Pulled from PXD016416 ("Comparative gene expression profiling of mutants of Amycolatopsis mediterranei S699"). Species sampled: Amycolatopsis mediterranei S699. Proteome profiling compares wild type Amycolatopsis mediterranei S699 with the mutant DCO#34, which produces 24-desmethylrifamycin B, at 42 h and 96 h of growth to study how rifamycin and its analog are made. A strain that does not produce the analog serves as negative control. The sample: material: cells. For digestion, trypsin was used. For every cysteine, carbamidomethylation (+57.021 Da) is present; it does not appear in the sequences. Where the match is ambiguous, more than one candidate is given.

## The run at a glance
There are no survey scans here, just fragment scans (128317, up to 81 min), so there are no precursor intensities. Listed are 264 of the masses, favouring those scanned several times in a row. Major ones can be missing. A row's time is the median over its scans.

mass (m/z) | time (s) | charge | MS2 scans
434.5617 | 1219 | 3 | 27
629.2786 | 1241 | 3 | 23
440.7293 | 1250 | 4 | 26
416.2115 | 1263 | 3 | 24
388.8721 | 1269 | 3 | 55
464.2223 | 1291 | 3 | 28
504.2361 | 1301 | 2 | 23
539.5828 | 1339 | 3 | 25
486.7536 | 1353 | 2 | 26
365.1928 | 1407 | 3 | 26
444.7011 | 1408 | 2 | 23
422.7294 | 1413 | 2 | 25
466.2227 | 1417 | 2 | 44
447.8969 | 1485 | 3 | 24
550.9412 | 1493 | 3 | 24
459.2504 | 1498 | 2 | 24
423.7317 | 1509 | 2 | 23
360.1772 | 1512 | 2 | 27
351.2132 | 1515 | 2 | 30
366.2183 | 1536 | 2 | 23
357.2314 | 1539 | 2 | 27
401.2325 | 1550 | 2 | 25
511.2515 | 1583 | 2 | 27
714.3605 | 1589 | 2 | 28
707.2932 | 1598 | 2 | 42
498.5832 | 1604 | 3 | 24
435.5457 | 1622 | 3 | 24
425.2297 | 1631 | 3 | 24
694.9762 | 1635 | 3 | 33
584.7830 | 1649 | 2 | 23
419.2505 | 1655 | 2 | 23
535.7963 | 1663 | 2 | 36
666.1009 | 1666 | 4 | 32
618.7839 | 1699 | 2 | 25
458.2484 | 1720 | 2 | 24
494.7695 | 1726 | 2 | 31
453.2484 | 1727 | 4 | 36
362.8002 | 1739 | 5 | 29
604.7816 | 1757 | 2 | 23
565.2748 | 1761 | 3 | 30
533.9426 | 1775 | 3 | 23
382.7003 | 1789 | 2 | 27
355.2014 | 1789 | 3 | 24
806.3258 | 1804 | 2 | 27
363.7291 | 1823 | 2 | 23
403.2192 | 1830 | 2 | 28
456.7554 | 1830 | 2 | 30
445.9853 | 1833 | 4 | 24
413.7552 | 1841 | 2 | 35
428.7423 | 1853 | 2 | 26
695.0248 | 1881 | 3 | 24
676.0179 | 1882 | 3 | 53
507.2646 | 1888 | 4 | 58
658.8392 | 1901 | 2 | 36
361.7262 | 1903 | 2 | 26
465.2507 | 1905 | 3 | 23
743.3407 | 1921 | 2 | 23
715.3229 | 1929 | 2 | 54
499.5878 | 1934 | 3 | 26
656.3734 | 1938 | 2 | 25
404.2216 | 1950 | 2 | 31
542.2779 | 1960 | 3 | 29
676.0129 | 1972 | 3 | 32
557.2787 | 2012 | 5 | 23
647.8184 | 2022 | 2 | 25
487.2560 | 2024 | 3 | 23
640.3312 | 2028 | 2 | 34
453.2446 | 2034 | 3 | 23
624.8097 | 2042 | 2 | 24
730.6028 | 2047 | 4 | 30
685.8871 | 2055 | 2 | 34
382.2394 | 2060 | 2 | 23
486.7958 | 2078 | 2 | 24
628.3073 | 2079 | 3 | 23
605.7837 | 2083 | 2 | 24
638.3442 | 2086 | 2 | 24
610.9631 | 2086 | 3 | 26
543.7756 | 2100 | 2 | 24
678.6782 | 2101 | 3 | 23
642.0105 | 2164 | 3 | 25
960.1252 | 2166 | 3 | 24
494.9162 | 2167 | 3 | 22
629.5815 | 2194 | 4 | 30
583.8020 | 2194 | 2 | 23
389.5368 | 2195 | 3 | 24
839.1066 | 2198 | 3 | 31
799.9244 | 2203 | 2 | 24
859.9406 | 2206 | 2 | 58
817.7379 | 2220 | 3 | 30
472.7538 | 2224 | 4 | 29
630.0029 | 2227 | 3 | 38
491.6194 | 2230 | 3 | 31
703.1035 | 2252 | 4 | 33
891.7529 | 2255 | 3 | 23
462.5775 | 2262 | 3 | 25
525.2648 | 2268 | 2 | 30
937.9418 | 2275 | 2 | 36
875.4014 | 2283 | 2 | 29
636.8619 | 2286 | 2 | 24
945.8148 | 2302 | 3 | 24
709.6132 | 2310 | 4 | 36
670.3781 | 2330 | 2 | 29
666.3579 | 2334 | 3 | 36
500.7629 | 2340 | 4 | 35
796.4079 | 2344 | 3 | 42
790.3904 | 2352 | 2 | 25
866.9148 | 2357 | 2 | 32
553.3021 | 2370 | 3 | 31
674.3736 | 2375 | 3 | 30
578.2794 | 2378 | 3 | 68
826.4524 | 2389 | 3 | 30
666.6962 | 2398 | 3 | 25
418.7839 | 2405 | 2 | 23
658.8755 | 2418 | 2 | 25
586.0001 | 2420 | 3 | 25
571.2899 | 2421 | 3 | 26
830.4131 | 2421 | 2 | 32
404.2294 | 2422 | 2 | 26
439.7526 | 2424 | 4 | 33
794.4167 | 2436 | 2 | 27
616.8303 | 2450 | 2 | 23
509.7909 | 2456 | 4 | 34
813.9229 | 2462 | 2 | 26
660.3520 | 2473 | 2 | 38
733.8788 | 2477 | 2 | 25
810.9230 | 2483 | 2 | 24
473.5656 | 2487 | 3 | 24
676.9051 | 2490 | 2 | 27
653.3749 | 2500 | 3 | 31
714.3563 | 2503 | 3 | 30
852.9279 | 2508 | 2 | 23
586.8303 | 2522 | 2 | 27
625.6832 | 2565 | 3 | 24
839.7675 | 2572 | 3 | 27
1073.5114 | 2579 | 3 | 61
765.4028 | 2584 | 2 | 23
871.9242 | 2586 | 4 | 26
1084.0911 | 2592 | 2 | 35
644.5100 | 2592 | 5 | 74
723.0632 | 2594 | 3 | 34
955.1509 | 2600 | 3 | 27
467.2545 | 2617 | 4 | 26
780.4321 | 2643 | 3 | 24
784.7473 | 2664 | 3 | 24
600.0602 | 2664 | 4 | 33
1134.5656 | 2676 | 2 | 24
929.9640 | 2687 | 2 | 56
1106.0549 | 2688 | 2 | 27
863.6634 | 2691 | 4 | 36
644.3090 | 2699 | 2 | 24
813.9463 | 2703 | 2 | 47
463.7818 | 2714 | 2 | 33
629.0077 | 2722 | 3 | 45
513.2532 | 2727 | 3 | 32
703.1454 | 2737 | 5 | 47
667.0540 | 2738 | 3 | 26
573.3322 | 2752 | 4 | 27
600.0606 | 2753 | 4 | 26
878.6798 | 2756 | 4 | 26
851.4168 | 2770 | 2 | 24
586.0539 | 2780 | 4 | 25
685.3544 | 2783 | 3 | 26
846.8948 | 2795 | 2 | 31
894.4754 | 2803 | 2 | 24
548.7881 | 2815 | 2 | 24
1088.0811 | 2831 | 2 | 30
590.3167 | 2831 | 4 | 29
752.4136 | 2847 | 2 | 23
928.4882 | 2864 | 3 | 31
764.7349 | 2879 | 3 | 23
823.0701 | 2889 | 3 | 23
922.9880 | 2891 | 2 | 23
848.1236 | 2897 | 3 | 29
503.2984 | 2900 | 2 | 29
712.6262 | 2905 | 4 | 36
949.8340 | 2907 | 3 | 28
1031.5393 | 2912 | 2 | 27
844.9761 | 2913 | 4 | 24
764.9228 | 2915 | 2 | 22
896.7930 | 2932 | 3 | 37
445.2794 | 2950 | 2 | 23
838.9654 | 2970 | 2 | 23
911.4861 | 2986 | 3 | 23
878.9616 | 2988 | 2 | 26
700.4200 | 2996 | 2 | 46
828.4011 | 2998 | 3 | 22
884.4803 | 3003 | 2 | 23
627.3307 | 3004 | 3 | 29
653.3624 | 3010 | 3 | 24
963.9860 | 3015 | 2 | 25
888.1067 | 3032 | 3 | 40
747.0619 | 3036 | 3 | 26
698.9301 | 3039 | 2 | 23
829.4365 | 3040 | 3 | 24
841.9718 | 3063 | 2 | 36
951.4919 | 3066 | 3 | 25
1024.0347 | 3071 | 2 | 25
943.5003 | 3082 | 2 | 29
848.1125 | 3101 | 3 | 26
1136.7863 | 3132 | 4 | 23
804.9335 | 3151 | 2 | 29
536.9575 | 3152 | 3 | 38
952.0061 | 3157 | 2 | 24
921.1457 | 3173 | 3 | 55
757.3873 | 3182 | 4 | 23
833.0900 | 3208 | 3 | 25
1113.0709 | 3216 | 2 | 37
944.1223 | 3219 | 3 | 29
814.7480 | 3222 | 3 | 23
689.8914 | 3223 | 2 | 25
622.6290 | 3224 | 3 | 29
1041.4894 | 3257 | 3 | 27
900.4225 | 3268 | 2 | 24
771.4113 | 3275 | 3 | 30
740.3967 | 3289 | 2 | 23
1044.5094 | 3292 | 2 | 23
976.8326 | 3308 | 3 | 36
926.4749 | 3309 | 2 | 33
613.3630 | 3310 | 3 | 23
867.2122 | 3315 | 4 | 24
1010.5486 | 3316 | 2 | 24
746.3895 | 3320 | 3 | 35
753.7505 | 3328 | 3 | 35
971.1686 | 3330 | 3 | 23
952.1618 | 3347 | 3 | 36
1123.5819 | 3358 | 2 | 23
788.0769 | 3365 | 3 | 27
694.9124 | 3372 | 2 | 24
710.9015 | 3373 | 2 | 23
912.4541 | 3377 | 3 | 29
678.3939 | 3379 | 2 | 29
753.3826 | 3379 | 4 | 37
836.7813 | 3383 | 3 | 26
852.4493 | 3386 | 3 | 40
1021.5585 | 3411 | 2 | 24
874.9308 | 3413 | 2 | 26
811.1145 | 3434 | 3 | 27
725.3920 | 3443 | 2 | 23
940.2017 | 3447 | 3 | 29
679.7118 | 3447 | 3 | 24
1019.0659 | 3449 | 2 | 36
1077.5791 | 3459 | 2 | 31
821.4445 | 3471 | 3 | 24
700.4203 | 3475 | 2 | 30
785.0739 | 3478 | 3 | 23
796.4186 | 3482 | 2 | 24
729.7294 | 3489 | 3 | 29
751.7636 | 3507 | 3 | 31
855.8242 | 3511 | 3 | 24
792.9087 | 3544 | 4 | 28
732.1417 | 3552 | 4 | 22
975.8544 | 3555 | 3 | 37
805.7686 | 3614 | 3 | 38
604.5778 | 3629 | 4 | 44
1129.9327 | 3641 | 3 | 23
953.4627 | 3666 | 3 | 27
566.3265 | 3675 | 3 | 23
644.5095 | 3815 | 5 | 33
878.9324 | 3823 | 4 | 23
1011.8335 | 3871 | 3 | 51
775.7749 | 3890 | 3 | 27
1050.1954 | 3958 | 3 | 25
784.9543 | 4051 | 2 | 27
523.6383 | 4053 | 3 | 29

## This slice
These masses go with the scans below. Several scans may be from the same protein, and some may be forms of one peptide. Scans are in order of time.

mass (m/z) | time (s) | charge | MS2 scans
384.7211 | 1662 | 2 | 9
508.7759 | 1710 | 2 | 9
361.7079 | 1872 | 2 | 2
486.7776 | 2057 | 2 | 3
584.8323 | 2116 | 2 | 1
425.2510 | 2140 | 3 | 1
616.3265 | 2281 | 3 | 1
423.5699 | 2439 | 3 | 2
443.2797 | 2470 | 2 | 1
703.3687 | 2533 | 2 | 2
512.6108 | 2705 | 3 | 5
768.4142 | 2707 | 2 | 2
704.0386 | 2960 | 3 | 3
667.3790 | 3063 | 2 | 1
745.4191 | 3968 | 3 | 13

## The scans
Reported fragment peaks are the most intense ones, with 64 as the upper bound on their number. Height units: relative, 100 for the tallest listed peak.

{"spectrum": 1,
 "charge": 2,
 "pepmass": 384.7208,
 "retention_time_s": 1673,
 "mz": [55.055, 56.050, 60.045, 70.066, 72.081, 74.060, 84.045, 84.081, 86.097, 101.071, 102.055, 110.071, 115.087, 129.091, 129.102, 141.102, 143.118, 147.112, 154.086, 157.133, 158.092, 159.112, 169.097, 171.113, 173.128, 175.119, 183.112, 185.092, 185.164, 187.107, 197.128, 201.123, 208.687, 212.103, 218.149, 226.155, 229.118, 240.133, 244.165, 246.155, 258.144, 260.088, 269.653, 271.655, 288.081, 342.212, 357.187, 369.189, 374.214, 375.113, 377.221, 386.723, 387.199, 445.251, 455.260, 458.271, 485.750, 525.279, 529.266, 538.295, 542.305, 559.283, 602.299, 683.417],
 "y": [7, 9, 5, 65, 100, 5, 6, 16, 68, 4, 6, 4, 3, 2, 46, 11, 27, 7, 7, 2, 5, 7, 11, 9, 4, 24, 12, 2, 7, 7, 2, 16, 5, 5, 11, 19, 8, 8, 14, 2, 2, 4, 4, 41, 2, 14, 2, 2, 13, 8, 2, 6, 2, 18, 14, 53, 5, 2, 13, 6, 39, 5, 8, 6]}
ID: unassigned

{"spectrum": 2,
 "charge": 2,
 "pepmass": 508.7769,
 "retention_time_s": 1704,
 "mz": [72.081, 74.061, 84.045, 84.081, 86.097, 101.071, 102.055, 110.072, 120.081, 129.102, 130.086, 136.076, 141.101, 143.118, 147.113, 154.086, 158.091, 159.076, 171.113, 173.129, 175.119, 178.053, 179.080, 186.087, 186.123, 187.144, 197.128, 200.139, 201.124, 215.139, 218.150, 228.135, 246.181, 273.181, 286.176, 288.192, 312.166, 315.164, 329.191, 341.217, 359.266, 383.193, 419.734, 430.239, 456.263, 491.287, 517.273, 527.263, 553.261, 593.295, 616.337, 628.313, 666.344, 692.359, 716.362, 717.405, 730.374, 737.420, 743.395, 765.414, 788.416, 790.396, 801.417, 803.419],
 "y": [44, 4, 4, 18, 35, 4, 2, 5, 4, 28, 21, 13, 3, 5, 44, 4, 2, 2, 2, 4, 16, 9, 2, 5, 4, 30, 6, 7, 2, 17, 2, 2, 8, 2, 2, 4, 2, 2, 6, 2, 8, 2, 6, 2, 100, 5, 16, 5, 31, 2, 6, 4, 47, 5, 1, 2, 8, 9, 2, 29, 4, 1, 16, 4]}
ID: TLANVSTPGR as its M+1 isotope
Match confidence: 0.90
Next best: none found
From: IucA/IucC family protein (RAM_13695, A0A9R0NV75)
Peak labels:
  72.081 immonium V
  86.097 immonium L/I
  187.144 a2
  215.139 b2
  801.417 y8
  175.119 y1
  517.273 y5
  730.374 y7
  329.191 y3
  616.337 y6
  197.128 b2-H2O
  74.061 a1
  286.176 b3
  158.091 y1-NH3
  383.193 b4-NH3
  430.239 y4
  312.166 y3-NH3

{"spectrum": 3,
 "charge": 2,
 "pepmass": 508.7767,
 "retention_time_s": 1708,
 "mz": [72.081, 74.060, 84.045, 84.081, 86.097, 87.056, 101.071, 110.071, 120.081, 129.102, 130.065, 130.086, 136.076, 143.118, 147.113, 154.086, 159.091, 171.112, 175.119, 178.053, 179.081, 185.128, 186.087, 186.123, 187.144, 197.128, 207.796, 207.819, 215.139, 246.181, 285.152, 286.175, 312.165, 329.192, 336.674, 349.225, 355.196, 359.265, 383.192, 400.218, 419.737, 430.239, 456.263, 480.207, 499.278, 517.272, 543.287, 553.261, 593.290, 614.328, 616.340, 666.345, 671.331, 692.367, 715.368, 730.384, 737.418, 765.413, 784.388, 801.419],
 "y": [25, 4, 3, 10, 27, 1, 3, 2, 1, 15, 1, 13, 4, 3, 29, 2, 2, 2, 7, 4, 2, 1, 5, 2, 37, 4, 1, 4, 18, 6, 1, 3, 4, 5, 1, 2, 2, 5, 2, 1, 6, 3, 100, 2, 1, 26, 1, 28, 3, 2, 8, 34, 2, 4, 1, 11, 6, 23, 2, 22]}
ID: TLANVSTPGR as its M+1 isotope
Match confidence: 0.90
Next best: none found
From: IucA/IucC family protein (RAM_13695, A0A9R0NV75)
Peak labels:
  187.144 a2
  86.097 immonium L/I
  517.272 y5
  72.081 immonium V
  801.419 y8
  215.139 b2
  730.384 y7
  616.340 y6
  175.119 y1
  329.192 y3
  312.165 y3-NH3
  74.060 a1
  197.128 b2-H2O
  430.239 y4
  286.175 b3
  784.388 y8-NH3
  383.192 b4-NH3
  87.056 immonium N
  400.218 b4

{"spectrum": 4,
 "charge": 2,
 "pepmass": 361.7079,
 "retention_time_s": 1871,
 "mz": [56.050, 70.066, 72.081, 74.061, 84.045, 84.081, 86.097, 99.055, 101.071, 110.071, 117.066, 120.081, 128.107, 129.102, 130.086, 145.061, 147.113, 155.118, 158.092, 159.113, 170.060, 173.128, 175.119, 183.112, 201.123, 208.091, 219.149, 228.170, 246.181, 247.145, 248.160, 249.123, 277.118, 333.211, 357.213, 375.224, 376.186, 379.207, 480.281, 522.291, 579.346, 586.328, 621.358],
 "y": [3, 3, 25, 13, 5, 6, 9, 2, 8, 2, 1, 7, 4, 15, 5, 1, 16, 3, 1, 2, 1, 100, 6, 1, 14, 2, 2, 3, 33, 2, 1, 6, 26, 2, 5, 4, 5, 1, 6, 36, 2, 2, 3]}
ID: no peptide assigned

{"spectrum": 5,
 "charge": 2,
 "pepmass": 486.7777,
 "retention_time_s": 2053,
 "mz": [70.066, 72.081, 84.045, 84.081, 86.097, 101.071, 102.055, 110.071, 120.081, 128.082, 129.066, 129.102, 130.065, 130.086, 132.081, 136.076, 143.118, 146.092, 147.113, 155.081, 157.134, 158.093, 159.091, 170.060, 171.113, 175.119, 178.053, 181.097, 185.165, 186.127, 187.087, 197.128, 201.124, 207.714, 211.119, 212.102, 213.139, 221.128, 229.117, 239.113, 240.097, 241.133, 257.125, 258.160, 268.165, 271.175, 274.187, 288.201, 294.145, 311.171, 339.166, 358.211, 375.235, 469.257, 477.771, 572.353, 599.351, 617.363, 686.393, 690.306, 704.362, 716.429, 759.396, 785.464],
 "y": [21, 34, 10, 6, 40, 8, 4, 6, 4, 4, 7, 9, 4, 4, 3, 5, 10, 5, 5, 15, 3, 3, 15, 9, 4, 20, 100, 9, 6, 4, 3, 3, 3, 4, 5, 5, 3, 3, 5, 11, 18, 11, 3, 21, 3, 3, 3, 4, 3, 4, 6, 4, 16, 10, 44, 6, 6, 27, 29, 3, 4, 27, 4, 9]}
ID: QQVELSLR
Match confidence: 0.99
Next best: none found
From: Oxidoreductase (RAM_34040, A0A9R0UBX3)
Peak labels:
  477.771 precursor-H2O++
  86.097 immonium L/I
  72.081 immonium V
  617.363 y5
  716.429 y6
  175.119 y1
  240.097 b2-NH3
  375.235 y3
  239.113 b2-H2O
  84.045 immonium E-H2O
  101.071 a1
  339.166 b3-NH3
  599.351 y5-H2O
  288.201 y2
  102.055 immonium E
  358.211 y3-NH3
  158.093 y1-NH3
  271.175 y2-NH3
  257.125 b2

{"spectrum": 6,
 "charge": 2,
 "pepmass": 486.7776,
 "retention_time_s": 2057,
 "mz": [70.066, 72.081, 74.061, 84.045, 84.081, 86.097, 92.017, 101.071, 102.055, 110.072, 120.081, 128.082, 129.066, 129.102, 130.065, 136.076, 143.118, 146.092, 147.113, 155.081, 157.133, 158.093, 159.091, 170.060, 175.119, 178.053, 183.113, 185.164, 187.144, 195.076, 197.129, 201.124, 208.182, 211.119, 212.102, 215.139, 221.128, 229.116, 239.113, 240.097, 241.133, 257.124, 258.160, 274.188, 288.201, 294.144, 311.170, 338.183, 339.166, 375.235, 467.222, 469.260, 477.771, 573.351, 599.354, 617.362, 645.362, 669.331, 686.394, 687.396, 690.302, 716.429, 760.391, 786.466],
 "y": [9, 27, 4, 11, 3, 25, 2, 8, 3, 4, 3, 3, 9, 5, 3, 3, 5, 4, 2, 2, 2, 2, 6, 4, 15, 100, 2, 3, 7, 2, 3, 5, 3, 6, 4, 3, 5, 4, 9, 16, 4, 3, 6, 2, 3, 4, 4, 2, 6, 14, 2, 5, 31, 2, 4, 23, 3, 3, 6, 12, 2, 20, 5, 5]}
The same precursor as scan 5 and at about the same time. Recurring here: scan 5's b2, y1, y2, y3, y5 and y6.
ID: QQVELSLR
Match confidence: 0.99
Next best: none found
From: Oxidoreductase (RAM_34040, A0A9R0UBX3)
Peak labels:
  477.771 precursor-H2O++
  72.081 immonium V
  86.097 immonium L/I
  617.362 y5
  716.429 y6
  240.097 b2-NH3
  175.119 y1
  375.235 y3
  84.045 immonium E-H2O
  239.113 b2-H2O
  101.071 a1
  339.166 b3-NH3
  201.124 LS internal
  599.354 y5-H2O
  229.116 VE internal
  288.201 y2
  257.124 b2
  102.055 immonium E
  158.093 y1-NH3
  183.113 LS-H2O internal
  467.222 b4-H2O
  338.183 b3-H2O

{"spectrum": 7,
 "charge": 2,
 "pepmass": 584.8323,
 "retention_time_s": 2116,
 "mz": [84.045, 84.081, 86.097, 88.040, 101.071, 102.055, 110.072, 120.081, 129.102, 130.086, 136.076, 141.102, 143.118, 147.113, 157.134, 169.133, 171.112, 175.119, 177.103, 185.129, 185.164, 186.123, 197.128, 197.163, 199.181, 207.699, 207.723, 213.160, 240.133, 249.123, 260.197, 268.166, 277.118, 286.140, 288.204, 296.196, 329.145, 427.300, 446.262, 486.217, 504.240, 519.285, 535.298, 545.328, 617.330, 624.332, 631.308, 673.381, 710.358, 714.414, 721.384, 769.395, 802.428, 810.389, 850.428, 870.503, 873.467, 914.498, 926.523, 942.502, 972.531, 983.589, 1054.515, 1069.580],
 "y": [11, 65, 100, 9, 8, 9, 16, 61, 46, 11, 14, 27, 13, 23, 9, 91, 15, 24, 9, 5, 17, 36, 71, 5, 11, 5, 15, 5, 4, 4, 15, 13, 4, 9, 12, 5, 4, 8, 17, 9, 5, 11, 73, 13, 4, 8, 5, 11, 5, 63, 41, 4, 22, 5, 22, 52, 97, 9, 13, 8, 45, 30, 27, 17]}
ID: VPVAEQVGELK
Match confidence: 0.99
Next best: none found
From: Oxidoreductase (RAM_34040, A0A9R0UBX3)
Peak labels:
  86.097 immonium L/I
  873.467 y8
  169.133 a2
  535.298 y10++
  197.128 b2
  84.081 immonium K-NH3
  129.102 y1-H2O
  972.531 y9
  147.113 y1
  802.428 y7
  1069.580 y10
  446.262 y4
  260.197 y2
  268.166 PVA internal
  545.328 y5
  130.086 y1-NH3
  673.381 y6
  84.045 immonium E-H2O
  102.055 immonium E
  286.140 VGE internal
  624.332 b6
  101.071 immonium Q
  296.196 b3
  329.145 AEQ internal
Likely also present: IGFEGSTTISR [z=2] - b2 171.112, y1 175.119, b5 504.240, y7 721.384, y8 850.428, y10 1054.515

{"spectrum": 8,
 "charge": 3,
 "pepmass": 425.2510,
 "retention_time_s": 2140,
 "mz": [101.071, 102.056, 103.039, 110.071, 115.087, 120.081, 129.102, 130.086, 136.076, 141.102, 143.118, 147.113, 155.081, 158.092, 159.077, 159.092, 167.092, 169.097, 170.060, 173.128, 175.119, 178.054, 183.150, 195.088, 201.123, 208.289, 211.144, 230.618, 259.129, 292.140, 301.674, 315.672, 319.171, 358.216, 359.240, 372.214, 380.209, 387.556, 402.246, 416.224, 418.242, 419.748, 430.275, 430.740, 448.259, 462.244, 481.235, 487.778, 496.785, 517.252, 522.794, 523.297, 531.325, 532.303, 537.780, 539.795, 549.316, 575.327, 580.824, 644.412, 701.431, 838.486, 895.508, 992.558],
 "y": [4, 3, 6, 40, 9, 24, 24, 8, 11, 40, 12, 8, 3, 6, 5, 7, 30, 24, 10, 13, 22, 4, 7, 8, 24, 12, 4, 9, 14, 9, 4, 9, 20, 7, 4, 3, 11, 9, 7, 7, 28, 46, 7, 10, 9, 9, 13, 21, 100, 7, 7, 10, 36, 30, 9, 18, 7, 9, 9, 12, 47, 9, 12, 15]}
ID: IPAPGHGLLVSGR
Match confidence: 0.99
Next best: none found
From: Sulfur carrier protein FdhD (fdhD, A0A9R0P382)
Peak labels:
  496.785 y10++
  701.431 y7
  419.748 y8++
  110.071 immonium H
  141.102 PA-CO internal
  531.325 y5
  167.092 GH-CO internal
  532.303 y11++
  418.242 y4
  169.097 PA internal
  175.119 y1
  487.778 y10-H2O++
  319.171 y3
  992.558 y10
  644.412 y6
  895.508 y9
  523.297 y11-H2O++
  462.244 PGHGL internal
  387.556 y12+++
  838.486 y8
  315.672 b7++
  580.824 y12++
  448.259 y9++
  575.327 PGHGLL internal
  292.140 PGH internal
  195.088 GH internal
  517.252 PAPGHG internal
  183.150 a2
  158.092 y1-NH3
  211.144 b2
  372.214 b8++
  155.081 PG internal

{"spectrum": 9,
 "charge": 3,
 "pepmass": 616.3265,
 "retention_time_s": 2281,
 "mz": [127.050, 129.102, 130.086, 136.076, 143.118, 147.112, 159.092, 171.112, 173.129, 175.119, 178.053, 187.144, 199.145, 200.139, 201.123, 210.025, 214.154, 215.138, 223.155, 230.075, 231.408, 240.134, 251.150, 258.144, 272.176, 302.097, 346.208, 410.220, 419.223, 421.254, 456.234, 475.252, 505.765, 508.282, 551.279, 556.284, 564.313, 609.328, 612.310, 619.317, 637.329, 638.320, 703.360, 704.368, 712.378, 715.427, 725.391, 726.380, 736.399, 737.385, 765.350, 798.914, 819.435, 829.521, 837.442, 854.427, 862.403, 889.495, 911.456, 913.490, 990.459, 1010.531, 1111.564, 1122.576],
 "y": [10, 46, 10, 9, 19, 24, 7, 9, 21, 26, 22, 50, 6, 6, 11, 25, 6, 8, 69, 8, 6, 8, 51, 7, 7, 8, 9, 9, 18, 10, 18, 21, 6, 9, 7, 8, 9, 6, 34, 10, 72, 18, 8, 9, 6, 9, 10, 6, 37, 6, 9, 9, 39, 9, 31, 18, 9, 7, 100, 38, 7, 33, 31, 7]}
ID: HIGLSEVTVGELHEAQK
Match confidence: 0.99
Next best: none found
From: Oxidoreductase (RAM_34040, A0A9R0UBX3)
Peak labels:
  911.456 y8
  637.329 b6
  223.155 a2
  251.150 b2
  129.102 y1-H2O
  819.435 b8-H2O
  736.399 b7
  612.310 y5
  1010.531 y9
  837.442 b8
  1111.564 y10
  147.112 y1
  475.252 y4
  173.129 LS-CO internal
  143.118 IG-CO internal
  854.427 y7
  456.234 y8++
  419.223 b8++
  201.123 LS internal
  725.391 y6
  619.317 b6-H2O
  130.086 y1-NH3
  421.254 b4
  410.220 b8-H2O++
  508.282 b5
  346.208 y3
  171.112 IG internal
  798.914 y15++
  556.284 y10++
  1122.576 b11
  258.144 y2-NH3
  505.765 y9++
  609.328 b12-H2O++

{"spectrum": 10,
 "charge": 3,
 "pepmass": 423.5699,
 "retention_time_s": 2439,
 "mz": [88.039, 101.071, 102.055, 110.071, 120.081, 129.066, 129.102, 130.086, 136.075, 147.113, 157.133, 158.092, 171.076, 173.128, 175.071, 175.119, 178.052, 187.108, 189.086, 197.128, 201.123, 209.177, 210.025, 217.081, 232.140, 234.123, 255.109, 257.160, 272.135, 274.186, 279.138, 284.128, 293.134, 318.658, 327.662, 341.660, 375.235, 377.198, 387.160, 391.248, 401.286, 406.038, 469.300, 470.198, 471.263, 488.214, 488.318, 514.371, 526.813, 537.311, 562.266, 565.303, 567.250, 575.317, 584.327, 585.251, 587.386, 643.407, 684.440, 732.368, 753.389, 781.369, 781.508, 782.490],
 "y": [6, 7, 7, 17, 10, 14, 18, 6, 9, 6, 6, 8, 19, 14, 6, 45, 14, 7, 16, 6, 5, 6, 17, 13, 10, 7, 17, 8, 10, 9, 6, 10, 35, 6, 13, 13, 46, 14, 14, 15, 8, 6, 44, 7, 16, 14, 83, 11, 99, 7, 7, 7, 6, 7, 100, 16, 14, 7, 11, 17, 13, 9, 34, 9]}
ID: TDDRPPVLTVR
Match confidence: 0.99
Next best: none found
From: Anti-sigma factor antagonist (RAM_15870, A0A9R0NW19)
Peak labels:
  584.327 y10++
  526.813 y9++
  488.318 y4
  375.235 y3
  175.119 y1
  469.300 y8++
  293.134 b5++
  189.086 a2
  391.248 y7++
  488.214 b4
  173.128 TV-CO internal
  387.160 DDR internal
  587.386 y5
  217.081 b2
  341.660 b6++
  684.440 y6
  284.128 b5-H2O++
  272.135 DR internal
  274.186 y2
  257.160 y2-NH3
  158.092 y1-NH3
  470.198 b4-H2O
  575.317 y10-H2O++
  88.039 immonium D
  567.250 b5-H2O
  197.128 PV internal
  201.123 TV internal

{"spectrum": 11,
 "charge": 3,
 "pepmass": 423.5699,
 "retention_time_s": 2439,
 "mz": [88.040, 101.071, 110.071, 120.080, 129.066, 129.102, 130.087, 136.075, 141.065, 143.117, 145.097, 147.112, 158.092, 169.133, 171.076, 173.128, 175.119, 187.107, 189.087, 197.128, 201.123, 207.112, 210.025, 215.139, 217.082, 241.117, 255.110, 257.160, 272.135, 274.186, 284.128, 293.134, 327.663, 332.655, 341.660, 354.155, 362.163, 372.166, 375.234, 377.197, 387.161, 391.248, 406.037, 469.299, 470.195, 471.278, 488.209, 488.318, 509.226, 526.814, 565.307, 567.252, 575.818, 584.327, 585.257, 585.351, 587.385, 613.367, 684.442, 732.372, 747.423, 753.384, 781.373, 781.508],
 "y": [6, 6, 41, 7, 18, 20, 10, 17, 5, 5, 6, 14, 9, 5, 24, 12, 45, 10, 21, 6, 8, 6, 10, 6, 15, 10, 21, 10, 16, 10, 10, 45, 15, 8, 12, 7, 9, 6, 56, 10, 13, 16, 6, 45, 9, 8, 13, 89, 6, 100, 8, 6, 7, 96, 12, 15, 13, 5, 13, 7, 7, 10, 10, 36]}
The same precursor as scan 10 and at about the same time. Shared peaks include that scan's y3, y4, y5, y6, y7++, y8++, y9++ and y10++.
ID: TDDRPPVLTVR
Match confidence: 0.99
Next best: none found
From: Anti-sigma factor antagonist (RAM_15870, A0A9R0NW19)
Peak labels:
  526.814 y9++
  584.327 y10++
  488.318 y4
  375.234 y3
  175.119 y1
  293.134 b5++
  469.299 y8++
  189.087 a2
  391.248 y7++
  272.135 DR internal
  217.082 b2
  587.385 y5
  684.442 y6
  488.209 b4
  387.161 DDR internal
  341.660 b6++
  585.257 b5
  173.128 TV-CO internal
  284.128 b5-H2O++
  257.160 y2-NH3
  274.186 y2
  158.092 y1-NH3
  470.195 b4-H2O
  332.655 b6-H2O++
  201.123 TV internal
  575.818 y10-NH3++
  567.252 b5-H2O
  197.128 PV internal
  215.139 LT internal
  88.040 immonium D
  169.133 PV-CO internal

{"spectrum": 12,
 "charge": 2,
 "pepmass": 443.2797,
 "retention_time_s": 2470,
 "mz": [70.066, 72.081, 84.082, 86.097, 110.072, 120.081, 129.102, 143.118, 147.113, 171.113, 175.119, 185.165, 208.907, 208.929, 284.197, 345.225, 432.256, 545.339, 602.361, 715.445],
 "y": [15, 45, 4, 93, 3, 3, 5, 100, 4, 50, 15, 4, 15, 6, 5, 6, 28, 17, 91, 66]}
ID: AVLGLSGLR
Match confidence: 0.99
Next best: none found
From: IucA/IucC family protein (RAM_13695, A0A9R0NV75)
Peak labels:
  143.118 a2
  86.097 immonium L/I
  602.361 y6
  715.445 y7
  171.113 b2
  72.081 immonium V
  432.256 y4
  545.339 y5
  175.119 y1
  345.225 y3
  284.197 b3

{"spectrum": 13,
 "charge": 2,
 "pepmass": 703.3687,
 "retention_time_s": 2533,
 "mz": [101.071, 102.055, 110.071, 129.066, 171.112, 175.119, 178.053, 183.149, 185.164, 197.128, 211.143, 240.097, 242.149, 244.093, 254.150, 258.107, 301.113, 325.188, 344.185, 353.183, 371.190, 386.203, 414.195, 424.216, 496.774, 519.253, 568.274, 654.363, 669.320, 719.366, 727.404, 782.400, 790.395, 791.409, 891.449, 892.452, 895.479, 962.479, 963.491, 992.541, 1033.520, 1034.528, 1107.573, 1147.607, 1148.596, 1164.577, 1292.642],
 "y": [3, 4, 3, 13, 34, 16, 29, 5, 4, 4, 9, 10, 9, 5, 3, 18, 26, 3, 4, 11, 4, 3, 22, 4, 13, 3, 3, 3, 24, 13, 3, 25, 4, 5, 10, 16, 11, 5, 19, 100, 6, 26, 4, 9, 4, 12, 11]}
ID: IGAGDPLLTETYR
Match confidence: 0.99
Next best: none found
From: IucA/IucC family protein (RAM_13695, A0A9R0NV75)
Peak labels:
  992.541 y8
  171.112 b2
  301.113 GAGD internal
  782.400 y6
  669.320 y5
  414.195 b5
  175.119 y1
  129.066 GA internal
  496.774 y8++
  1164.577 y10
  895.479 y7
  1292.642 y12
  211.143 PL internal
  242.149 b3
  183.149 PL-CO internal
  244.093 AGD internal
  102.055 immonium E
  1107.573 y9
  386.203 a5
  568.274 y4
  101.071 GA-CO internal
Likely also present: EQIAATASISAADR [z=2] - b2 258.107, b3 371.190, y5 519.253, y7 719.366, y9 891.449, y11 1033.520

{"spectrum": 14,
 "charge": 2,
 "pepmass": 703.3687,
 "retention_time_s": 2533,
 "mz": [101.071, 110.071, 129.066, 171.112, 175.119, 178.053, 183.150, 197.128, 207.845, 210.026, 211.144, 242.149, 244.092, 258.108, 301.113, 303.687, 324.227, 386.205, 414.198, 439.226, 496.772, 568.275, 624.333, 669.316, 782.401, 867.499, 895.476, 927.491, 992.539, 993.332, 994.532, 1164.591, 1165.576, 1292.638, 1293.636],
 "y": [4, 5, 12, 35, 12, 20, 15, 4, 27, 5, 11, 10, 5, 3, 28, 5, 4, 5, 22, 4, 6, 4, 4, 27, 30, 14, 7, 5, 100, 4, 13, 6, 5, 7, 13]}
Same precursor as scan 13 and at about the same time. The peaks in common include scan 13's y4, y5, y6, y7, y8, y8++, y10 and y12.
ID: IGAGDPLLTETYR
Match confidence: 0.99
Next best: none found
From: IucA/IucC family protein (RAM_13695, A0A9R0NV75)
Peak labels:
  992.539 y8
  171.112 b2
  782.401 y6
  301.113 GAGD internal
  669.316 y5
  414.198 b5
  183.150 PL-CO internal
  175.119 y1
  129.066 GA internal
  211.144 PL internal
  242.149 b3
  895.476 y7
  1292.638 y12
  1164.591 y10
  496.772 y8++
  244.092 AGD internal
  101.071 GA-CO internal
  324.227 PLL internal
  568.275 y4
  439.226 y3
  624.333 b7

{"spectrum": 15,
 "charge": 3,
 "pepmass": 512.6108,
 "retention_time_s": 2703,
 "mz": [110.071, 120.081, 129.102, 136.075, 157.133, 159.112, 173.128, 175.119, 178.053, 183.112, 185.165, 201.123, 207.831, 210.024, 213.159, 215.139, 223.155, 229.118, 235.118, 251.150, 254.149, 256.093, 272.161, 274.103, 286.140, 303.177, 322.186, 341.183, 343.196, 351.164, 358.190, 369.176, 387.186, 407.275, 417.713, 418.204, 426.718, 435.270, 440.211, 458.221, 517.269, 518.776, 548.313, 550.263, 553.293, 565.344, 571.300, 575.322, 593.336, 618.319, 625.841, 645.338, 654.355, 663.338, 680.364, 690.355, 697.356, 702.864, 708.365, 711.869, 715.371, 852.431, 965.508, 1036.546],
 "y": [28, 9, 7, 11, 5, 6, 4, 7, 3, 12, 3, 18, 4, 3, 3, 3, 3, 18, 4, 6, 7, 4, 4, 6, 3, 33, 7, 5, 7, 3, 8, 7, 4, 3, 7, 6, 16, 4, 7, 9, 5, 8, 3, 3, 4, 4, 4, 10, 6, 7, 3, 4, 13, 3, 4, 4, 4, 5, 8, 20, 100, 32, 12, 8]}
ID: LDGTLALHPTVDGAR
Match confidence: 0.99
Next best: none found
From: Anti-sigma factor antagonist (RAM_15870, A0A9R0NW19)
Peak labels:
  715.371 y7
  303.177 y3
  852.431 y8
  110.071 immonium H
  711.869 y14++
  201.123 a2
  229.118 b2
  426.718 y8++
  654.355 y13++
  965.508 y9
  575.322 y11++
  518.776 y10++
  1036.546 y10
  358.190 y7++
  254.149 GTL-H2O internal
  618.319 y6
  369.176 b4-H2O
  322.186 ALH internal
  343.196 GTLA internal
  417.713 y8-H2O++
  175.119 y1
  274.103 DGT internal
  251.150 LH internal
  418.204 y4
  702.864 y14-H2O++
  517.269 y5
  387.186 b4
  235.118 HP internal
  272.161 GTL internal
  256.093 DGT-H2O internal
  553.293 b6-H2O
  435.270 LALH internal
  697.356 y7-H2O
  286.140 b3
  223.155 LH-CO internal
  215.139 TL internal
  625.841 y12++

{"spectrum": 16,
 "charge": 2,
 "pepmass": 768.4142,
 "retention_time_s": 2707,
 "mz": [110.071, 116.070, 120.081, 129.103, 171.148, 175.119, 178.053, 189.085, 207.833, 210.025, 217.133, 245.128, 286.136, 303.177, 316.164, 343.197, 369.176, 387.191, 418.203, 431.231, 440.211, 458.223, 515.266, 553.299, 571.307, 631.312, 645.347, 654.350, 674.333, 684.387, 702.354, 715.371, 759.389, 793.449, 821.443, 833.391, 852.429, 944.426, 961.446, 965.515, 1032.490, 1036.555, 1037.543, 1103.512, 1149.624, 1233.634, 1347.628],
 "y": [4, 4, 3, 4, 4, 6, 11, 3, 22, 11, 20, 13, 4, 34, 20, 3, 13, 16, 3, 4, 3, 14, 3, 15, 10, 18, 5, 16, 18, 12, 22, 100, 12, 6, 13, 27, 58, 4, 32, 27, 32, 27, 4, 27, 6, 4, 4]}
The same neutral mass as scan 15, in a different charge state and at about the same time. Recurring here: that scan's y1, y3, y4, y7, y8, y9, y10 and y13++.
ID: LDGTLALHPTVDGAR
Match confidence: 0.99
Next best: none found
From: Anti-sigma factor antagonist (RAM_15870, A0A9R0NW19)
Peak labels:
  715.371 y7
  852.429 y8
  303.177 y3
  1036.555 y10
  965.515 y9
  654.350 y13++
  387.191 b4
  553.299 b6-H2O
  821.443 b8
  369.176 b4-H2O
  684.387 b7
  571.307 b6
  175.119 y1
  1149.624 y11
  793.449 a8
  645.347 y13-H2O++
  1233.634 b12
  110.071 immonium H
  286.136 b3
  418.203 y4
  343.197 GTLA internal

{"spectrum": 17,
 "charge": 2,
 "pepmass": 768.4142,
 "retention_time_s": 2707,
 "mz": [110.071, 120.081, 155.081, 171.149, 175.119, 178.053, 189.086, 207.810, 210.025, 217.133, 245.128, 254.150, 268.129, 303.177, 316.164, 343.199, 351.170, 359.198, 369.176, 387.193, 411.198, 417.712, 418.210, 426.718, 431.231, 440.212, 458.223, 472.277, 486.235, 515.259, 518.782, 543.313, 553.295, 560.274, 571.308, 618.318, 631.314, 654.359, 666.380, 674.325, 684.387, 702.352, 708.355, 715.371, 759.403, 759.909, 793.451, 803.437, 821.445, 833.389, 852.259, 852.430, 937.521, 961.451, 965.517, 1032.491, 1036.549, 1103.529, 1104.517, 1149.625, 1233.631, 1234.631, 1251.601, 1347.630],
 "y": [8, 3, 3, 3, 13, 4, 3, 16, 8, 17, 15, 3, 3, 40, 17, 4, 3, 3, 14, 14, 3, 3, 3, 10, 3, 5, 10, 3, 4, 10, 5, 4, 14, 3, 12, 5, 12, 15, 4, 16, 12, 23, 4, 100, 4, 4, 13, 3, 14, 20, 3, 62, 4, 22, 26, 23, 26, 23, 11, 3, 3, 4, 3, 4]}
The same precursor as scan 16 and at about the same time. Shared peaks include that scan's y3, y4, y7, y8, y9, y10, y11 and y13++.
ID: LDGTLALHPTVDGAR
Match confidence: 0.99
Next best: none found
From: Anti-sigma factor antagonist (RAM_15870, A0A9R0NW19)
Peak labels:
  715.371 y7
  852.430 y8
  303.177 y3
  965.517 y9
  1036.549 y10
  654.359 y13++
  553.295 b6-H2O
  387.193 b4
  369.176 b4-H2O
  821.445 b8
  793.451 a8
  175.119 y1
  684.387 b7
  571.308 b6
  426.718 y8++
  110.071 immonium H
  618.318 y6
  518.782 y10++
  759.909 precursor-NH3++
  666.380 b7-H2O
  759.403 precursor-H2O++
  343.199 GTLA internal
  1234.631 b12 isotope
  543.313 a6
  418.210 y4
  803.437 b8-H2O
  268.129 b3-H2O
  1233.631 b12
  417.712 y8-H2O++
  1149.625 y11

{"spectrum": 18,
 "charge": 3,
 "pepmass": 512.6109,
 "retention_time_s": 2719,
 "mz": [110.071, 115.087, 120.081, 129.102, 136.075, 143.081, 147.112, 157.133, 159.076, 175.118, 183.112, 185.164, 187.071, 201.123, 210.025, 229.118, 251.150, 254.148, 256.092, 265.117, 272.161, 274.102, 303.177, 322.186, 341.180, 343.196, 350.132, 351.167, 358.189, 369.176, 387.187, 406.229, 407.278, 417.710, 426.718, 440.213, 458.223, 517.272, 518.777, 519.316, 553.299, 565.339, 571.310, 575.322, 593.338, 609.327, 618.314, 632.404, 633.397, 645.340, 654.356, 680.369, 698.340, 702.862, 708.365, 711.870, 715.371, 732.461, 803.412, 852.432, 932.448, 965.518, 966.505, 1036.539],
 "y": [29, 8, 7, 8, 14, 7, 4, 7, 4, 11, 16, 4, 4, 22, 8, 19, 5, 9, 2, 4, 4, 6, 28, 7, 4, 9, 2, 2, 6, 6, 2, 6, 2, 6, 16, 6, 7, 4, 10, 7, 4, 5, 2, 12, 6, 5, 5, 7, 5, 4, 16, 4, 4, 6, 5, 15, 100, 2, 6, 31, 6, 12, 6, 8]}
Same precursor as scan 15 and at about the same time. Shared peaks include that scan's y7++, y8, y8++, y9, y10++, y11++, y13++ and y14++.
ID: LDGTLALHPTVDGAR
Match confidence: 0.99
Next best: none found
From: Anti-sigma factor antagonist (RAM_15870, A0A9R0NW19)
Peak labels:
  715.371 y7
  852.432 y8
  110.071 immonium H
  303.177 y3
  201.123 a2
  229.118 b2
  654.356 y13++
  426.718 y8++
  711.870 y14++
  575.322 y11++
  965.518 y9
  175.118 y1
  518.777 y10++
  343.196 GTLA internal
  254.148 GTL-H2O internal
  322.186 ALH internal
  417.710 y8-H2O++
  274.102 DGT internal
  369.176 b4-H2O
  358.189 y7++
  702.862 y14-H2O++
  251.150 LH internal
  618.314 y6
  698.340 y7-NH3
  272.161 GTL internal
  553.299 b6-H2O
  517.272 y5
  159.076 GT internal
  387.187 b4
  256.092 DGT-H2O internal
  571.310 b6

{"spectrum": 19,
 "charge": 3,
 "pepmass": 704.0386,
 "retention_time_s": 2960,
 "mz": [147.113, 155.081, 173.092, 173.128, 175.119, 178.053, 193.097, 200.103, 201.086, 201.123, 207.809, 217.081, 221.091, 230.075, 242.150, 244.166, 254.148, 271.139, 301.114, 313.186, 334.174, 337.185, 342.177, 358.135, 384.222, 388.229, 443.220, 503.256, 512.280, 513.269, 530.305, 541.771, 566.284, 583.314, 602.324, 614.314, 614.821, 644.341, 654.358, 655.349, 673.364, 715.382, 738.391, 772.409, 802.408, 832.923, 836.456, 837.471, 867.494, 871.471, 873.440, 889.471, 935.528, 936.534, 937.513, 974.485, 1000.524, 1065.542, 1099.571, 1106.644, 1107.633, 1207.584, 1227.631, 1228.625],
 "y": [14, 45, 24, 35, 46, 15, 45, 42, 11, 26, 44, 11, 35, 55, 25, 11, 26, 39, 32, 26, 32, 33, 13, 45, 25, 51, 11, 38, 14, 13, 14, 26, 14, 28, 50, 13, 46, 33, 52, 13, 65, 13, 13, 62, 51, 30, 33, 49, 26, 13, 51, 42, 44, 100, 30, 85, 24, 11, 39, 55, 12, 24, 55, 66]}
ID: no reliable match
Several fragments fit a peptide of similar m/z: AQAAAVAAVEPGVTAEAVDAAAR [z=3] - y1 175.119, b2 200.103, b3 271.139, b4 342.177, y4 388.229, y5 503.256, b6 512.280, y6 602.324, b8 654.358, y7 673.364, y8 802.408, y9 873.440, y10 974.485, y13 1227.631

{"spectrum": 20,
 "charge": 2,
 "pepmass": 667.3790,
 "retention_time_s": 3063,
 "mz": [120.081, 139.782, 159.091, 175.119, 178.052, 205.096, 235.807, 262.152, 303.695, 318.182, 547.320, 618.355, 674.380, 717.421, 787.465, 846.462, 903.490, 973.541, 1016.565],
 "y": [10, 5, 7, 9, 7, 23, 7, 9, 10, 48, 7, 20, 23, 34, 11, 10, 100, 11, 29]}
ID: FGLLGEVASVSVR
Match confidence: 0.99
Next best: none found
From: IucA/IucC family protein (RAM_13695, A0A9R0NV75)
Peak labels:
  903.490 y9
  318.182 b3
  717.421 y7
  1016.565 y10
  205.096 b2
  618.355 y6
  973.541 b10
  846.462 y8
  120.081 immonium F
  175.119 y1
  547.320 y5

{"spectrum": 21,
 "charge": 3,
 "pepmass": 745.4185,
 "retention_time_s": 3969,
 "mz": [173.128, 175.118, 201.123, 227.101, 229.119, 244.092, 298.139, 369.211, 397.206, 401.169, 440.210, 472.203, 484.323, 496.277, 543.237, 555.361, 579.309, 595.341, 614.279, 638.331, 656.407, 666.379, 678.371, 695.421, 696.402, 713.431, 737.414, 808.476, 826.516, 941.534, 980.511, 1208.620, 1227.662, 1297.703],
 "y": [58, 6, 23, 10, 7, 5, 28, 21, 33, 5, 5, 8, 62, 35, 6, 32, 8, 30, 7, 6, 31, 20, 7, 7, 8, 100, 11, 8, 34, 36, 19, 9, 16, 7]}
ID: TVPEAVVVAAAGDLDLGTAPVLR
Match confidence: 0.90
Next best: none found
From: Anti-sigma factor antagonist (RAM_15870, A0A9R0NW19)
Peak labels:
  713.431 y7
  484.323 y4
  173.128 a2
  941.534 y9
  496.277 PEAVV internal
  826.516 y8
  397.206 VPEA internal
  555.361 y5
  656.407 y6
  595.341 PEAVVV internal
  298.139 PEA internal
  201.123 b2
  369.211 TAPV internal
  227.101 PE internal
  696.402 b7
  579.309 b6-H2O
  695.421 y7-H2O
  1297.703 y13
  678.371 b7-H2O
  229.119 DL internal
  175.118 y1
  244.092 AGD internal

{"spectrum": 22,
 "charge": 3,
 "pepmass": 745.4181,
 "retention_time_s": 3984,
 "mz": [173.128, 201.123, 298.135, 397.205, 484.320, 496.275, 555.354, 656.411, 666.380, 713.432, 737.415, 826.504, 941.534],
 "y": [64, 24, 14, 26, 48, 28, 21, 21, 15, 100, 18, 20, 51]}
Same precursor as scan 21 and at about the same time. The peaks in common include that scan's b2, y4, y5, y6, y7, y8 and y9.
ID: TVPEAVVVAAAGDLDLGTAPVLR
Match confidence: 0.90
Next best: none found
From: Anti-sigma factor antagonist (RAM_15870, A0A9R0NW19)
Peak labels:
  713.432 y7
  173.128 a2
  941.534 y9
  484.320 y4
  496.275 PEAVV internal
  397.205 VPEA internal
  201.123 b2
  555.354 y5
  656.411 y6
  826.504 y8
  298.135 PEA internal

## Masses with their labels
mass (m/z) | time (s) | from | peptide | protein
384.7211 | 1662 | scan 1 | unknown | -
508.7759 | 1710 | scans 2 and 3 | TLANVSTPGR as its M+1 isotope | IucA/IucC family protein (A0A9R0NV75)
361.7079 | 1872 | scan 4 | unknown | -
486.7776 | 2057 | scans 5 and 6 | QQVELSLR | Oxidoreductase (A0A9R0UBX3)
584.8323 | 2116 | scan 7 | VPVAEQVGELK | Oxidoreductase (A0A9R0UBX3)
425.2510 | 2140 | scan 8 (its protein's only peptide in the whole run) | IPAPGHGLLVSGR | fdhD (rests on one peptide)
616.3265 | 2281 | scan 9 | HIGLSEVTVGELHEAQK | Oxidoreductase (A0A9R0UBX3)
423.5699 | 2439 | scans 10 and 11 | TDDRPPVLTVR | Anti-sigma factor antagonist (A0A9R0NW19)
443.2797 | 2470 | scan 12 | AVLGLSGLR | IucA/IucC family protein (A0A9R0NV75)
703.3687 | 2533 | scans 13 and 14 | IGAGDPLLTETYR | IucA/IucC family protein (A0A9R0NV75)
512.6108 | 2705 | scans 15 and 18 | LDGTLALHPTVDGAR | Anti-sigma factor antagonist (A0A9R0NW19)
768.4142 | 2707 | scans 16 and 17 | LDGTLALHPTVDGAR | Anti-sigma factor antagonist (A0A9R0NW19)
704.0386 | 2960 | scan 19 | unknown | -
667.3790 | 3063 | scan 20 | FGLLGEVASVSVR | IucA/IucC family protein (A0A9R0NV75)
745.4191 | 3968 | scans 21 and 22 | TVPEAVVVAAAGDLDLGTAPVLR | Anti-sigma factor antagonist (A0A9R0NW19)

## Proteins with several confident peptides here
- Scans 2, 3, 12, 13, 14 and 20: 4 peptides of IucA/IucC family protein (RAM_13695, A0A9R0NV75). These scans cover residues 86-94, 255-264 and 300-325 of its 576 residues.
- Scans 5, 6, 7 and 9: 3 peptides of Oxidoreductase (RAM_34040, A0A9R0UBX3). These scans cover residues 110-117, 136-146 and 156-172 of its 283 residues.
- Scans 10, 11, 15, 16, 17, 18, 21 and 22: 3 peptides of Anti-sigma factor antagonist (RAM_15870, A0A9R0NW19). These scans cover residues 2-12, 15-37 and 101-115 of its 126 residues.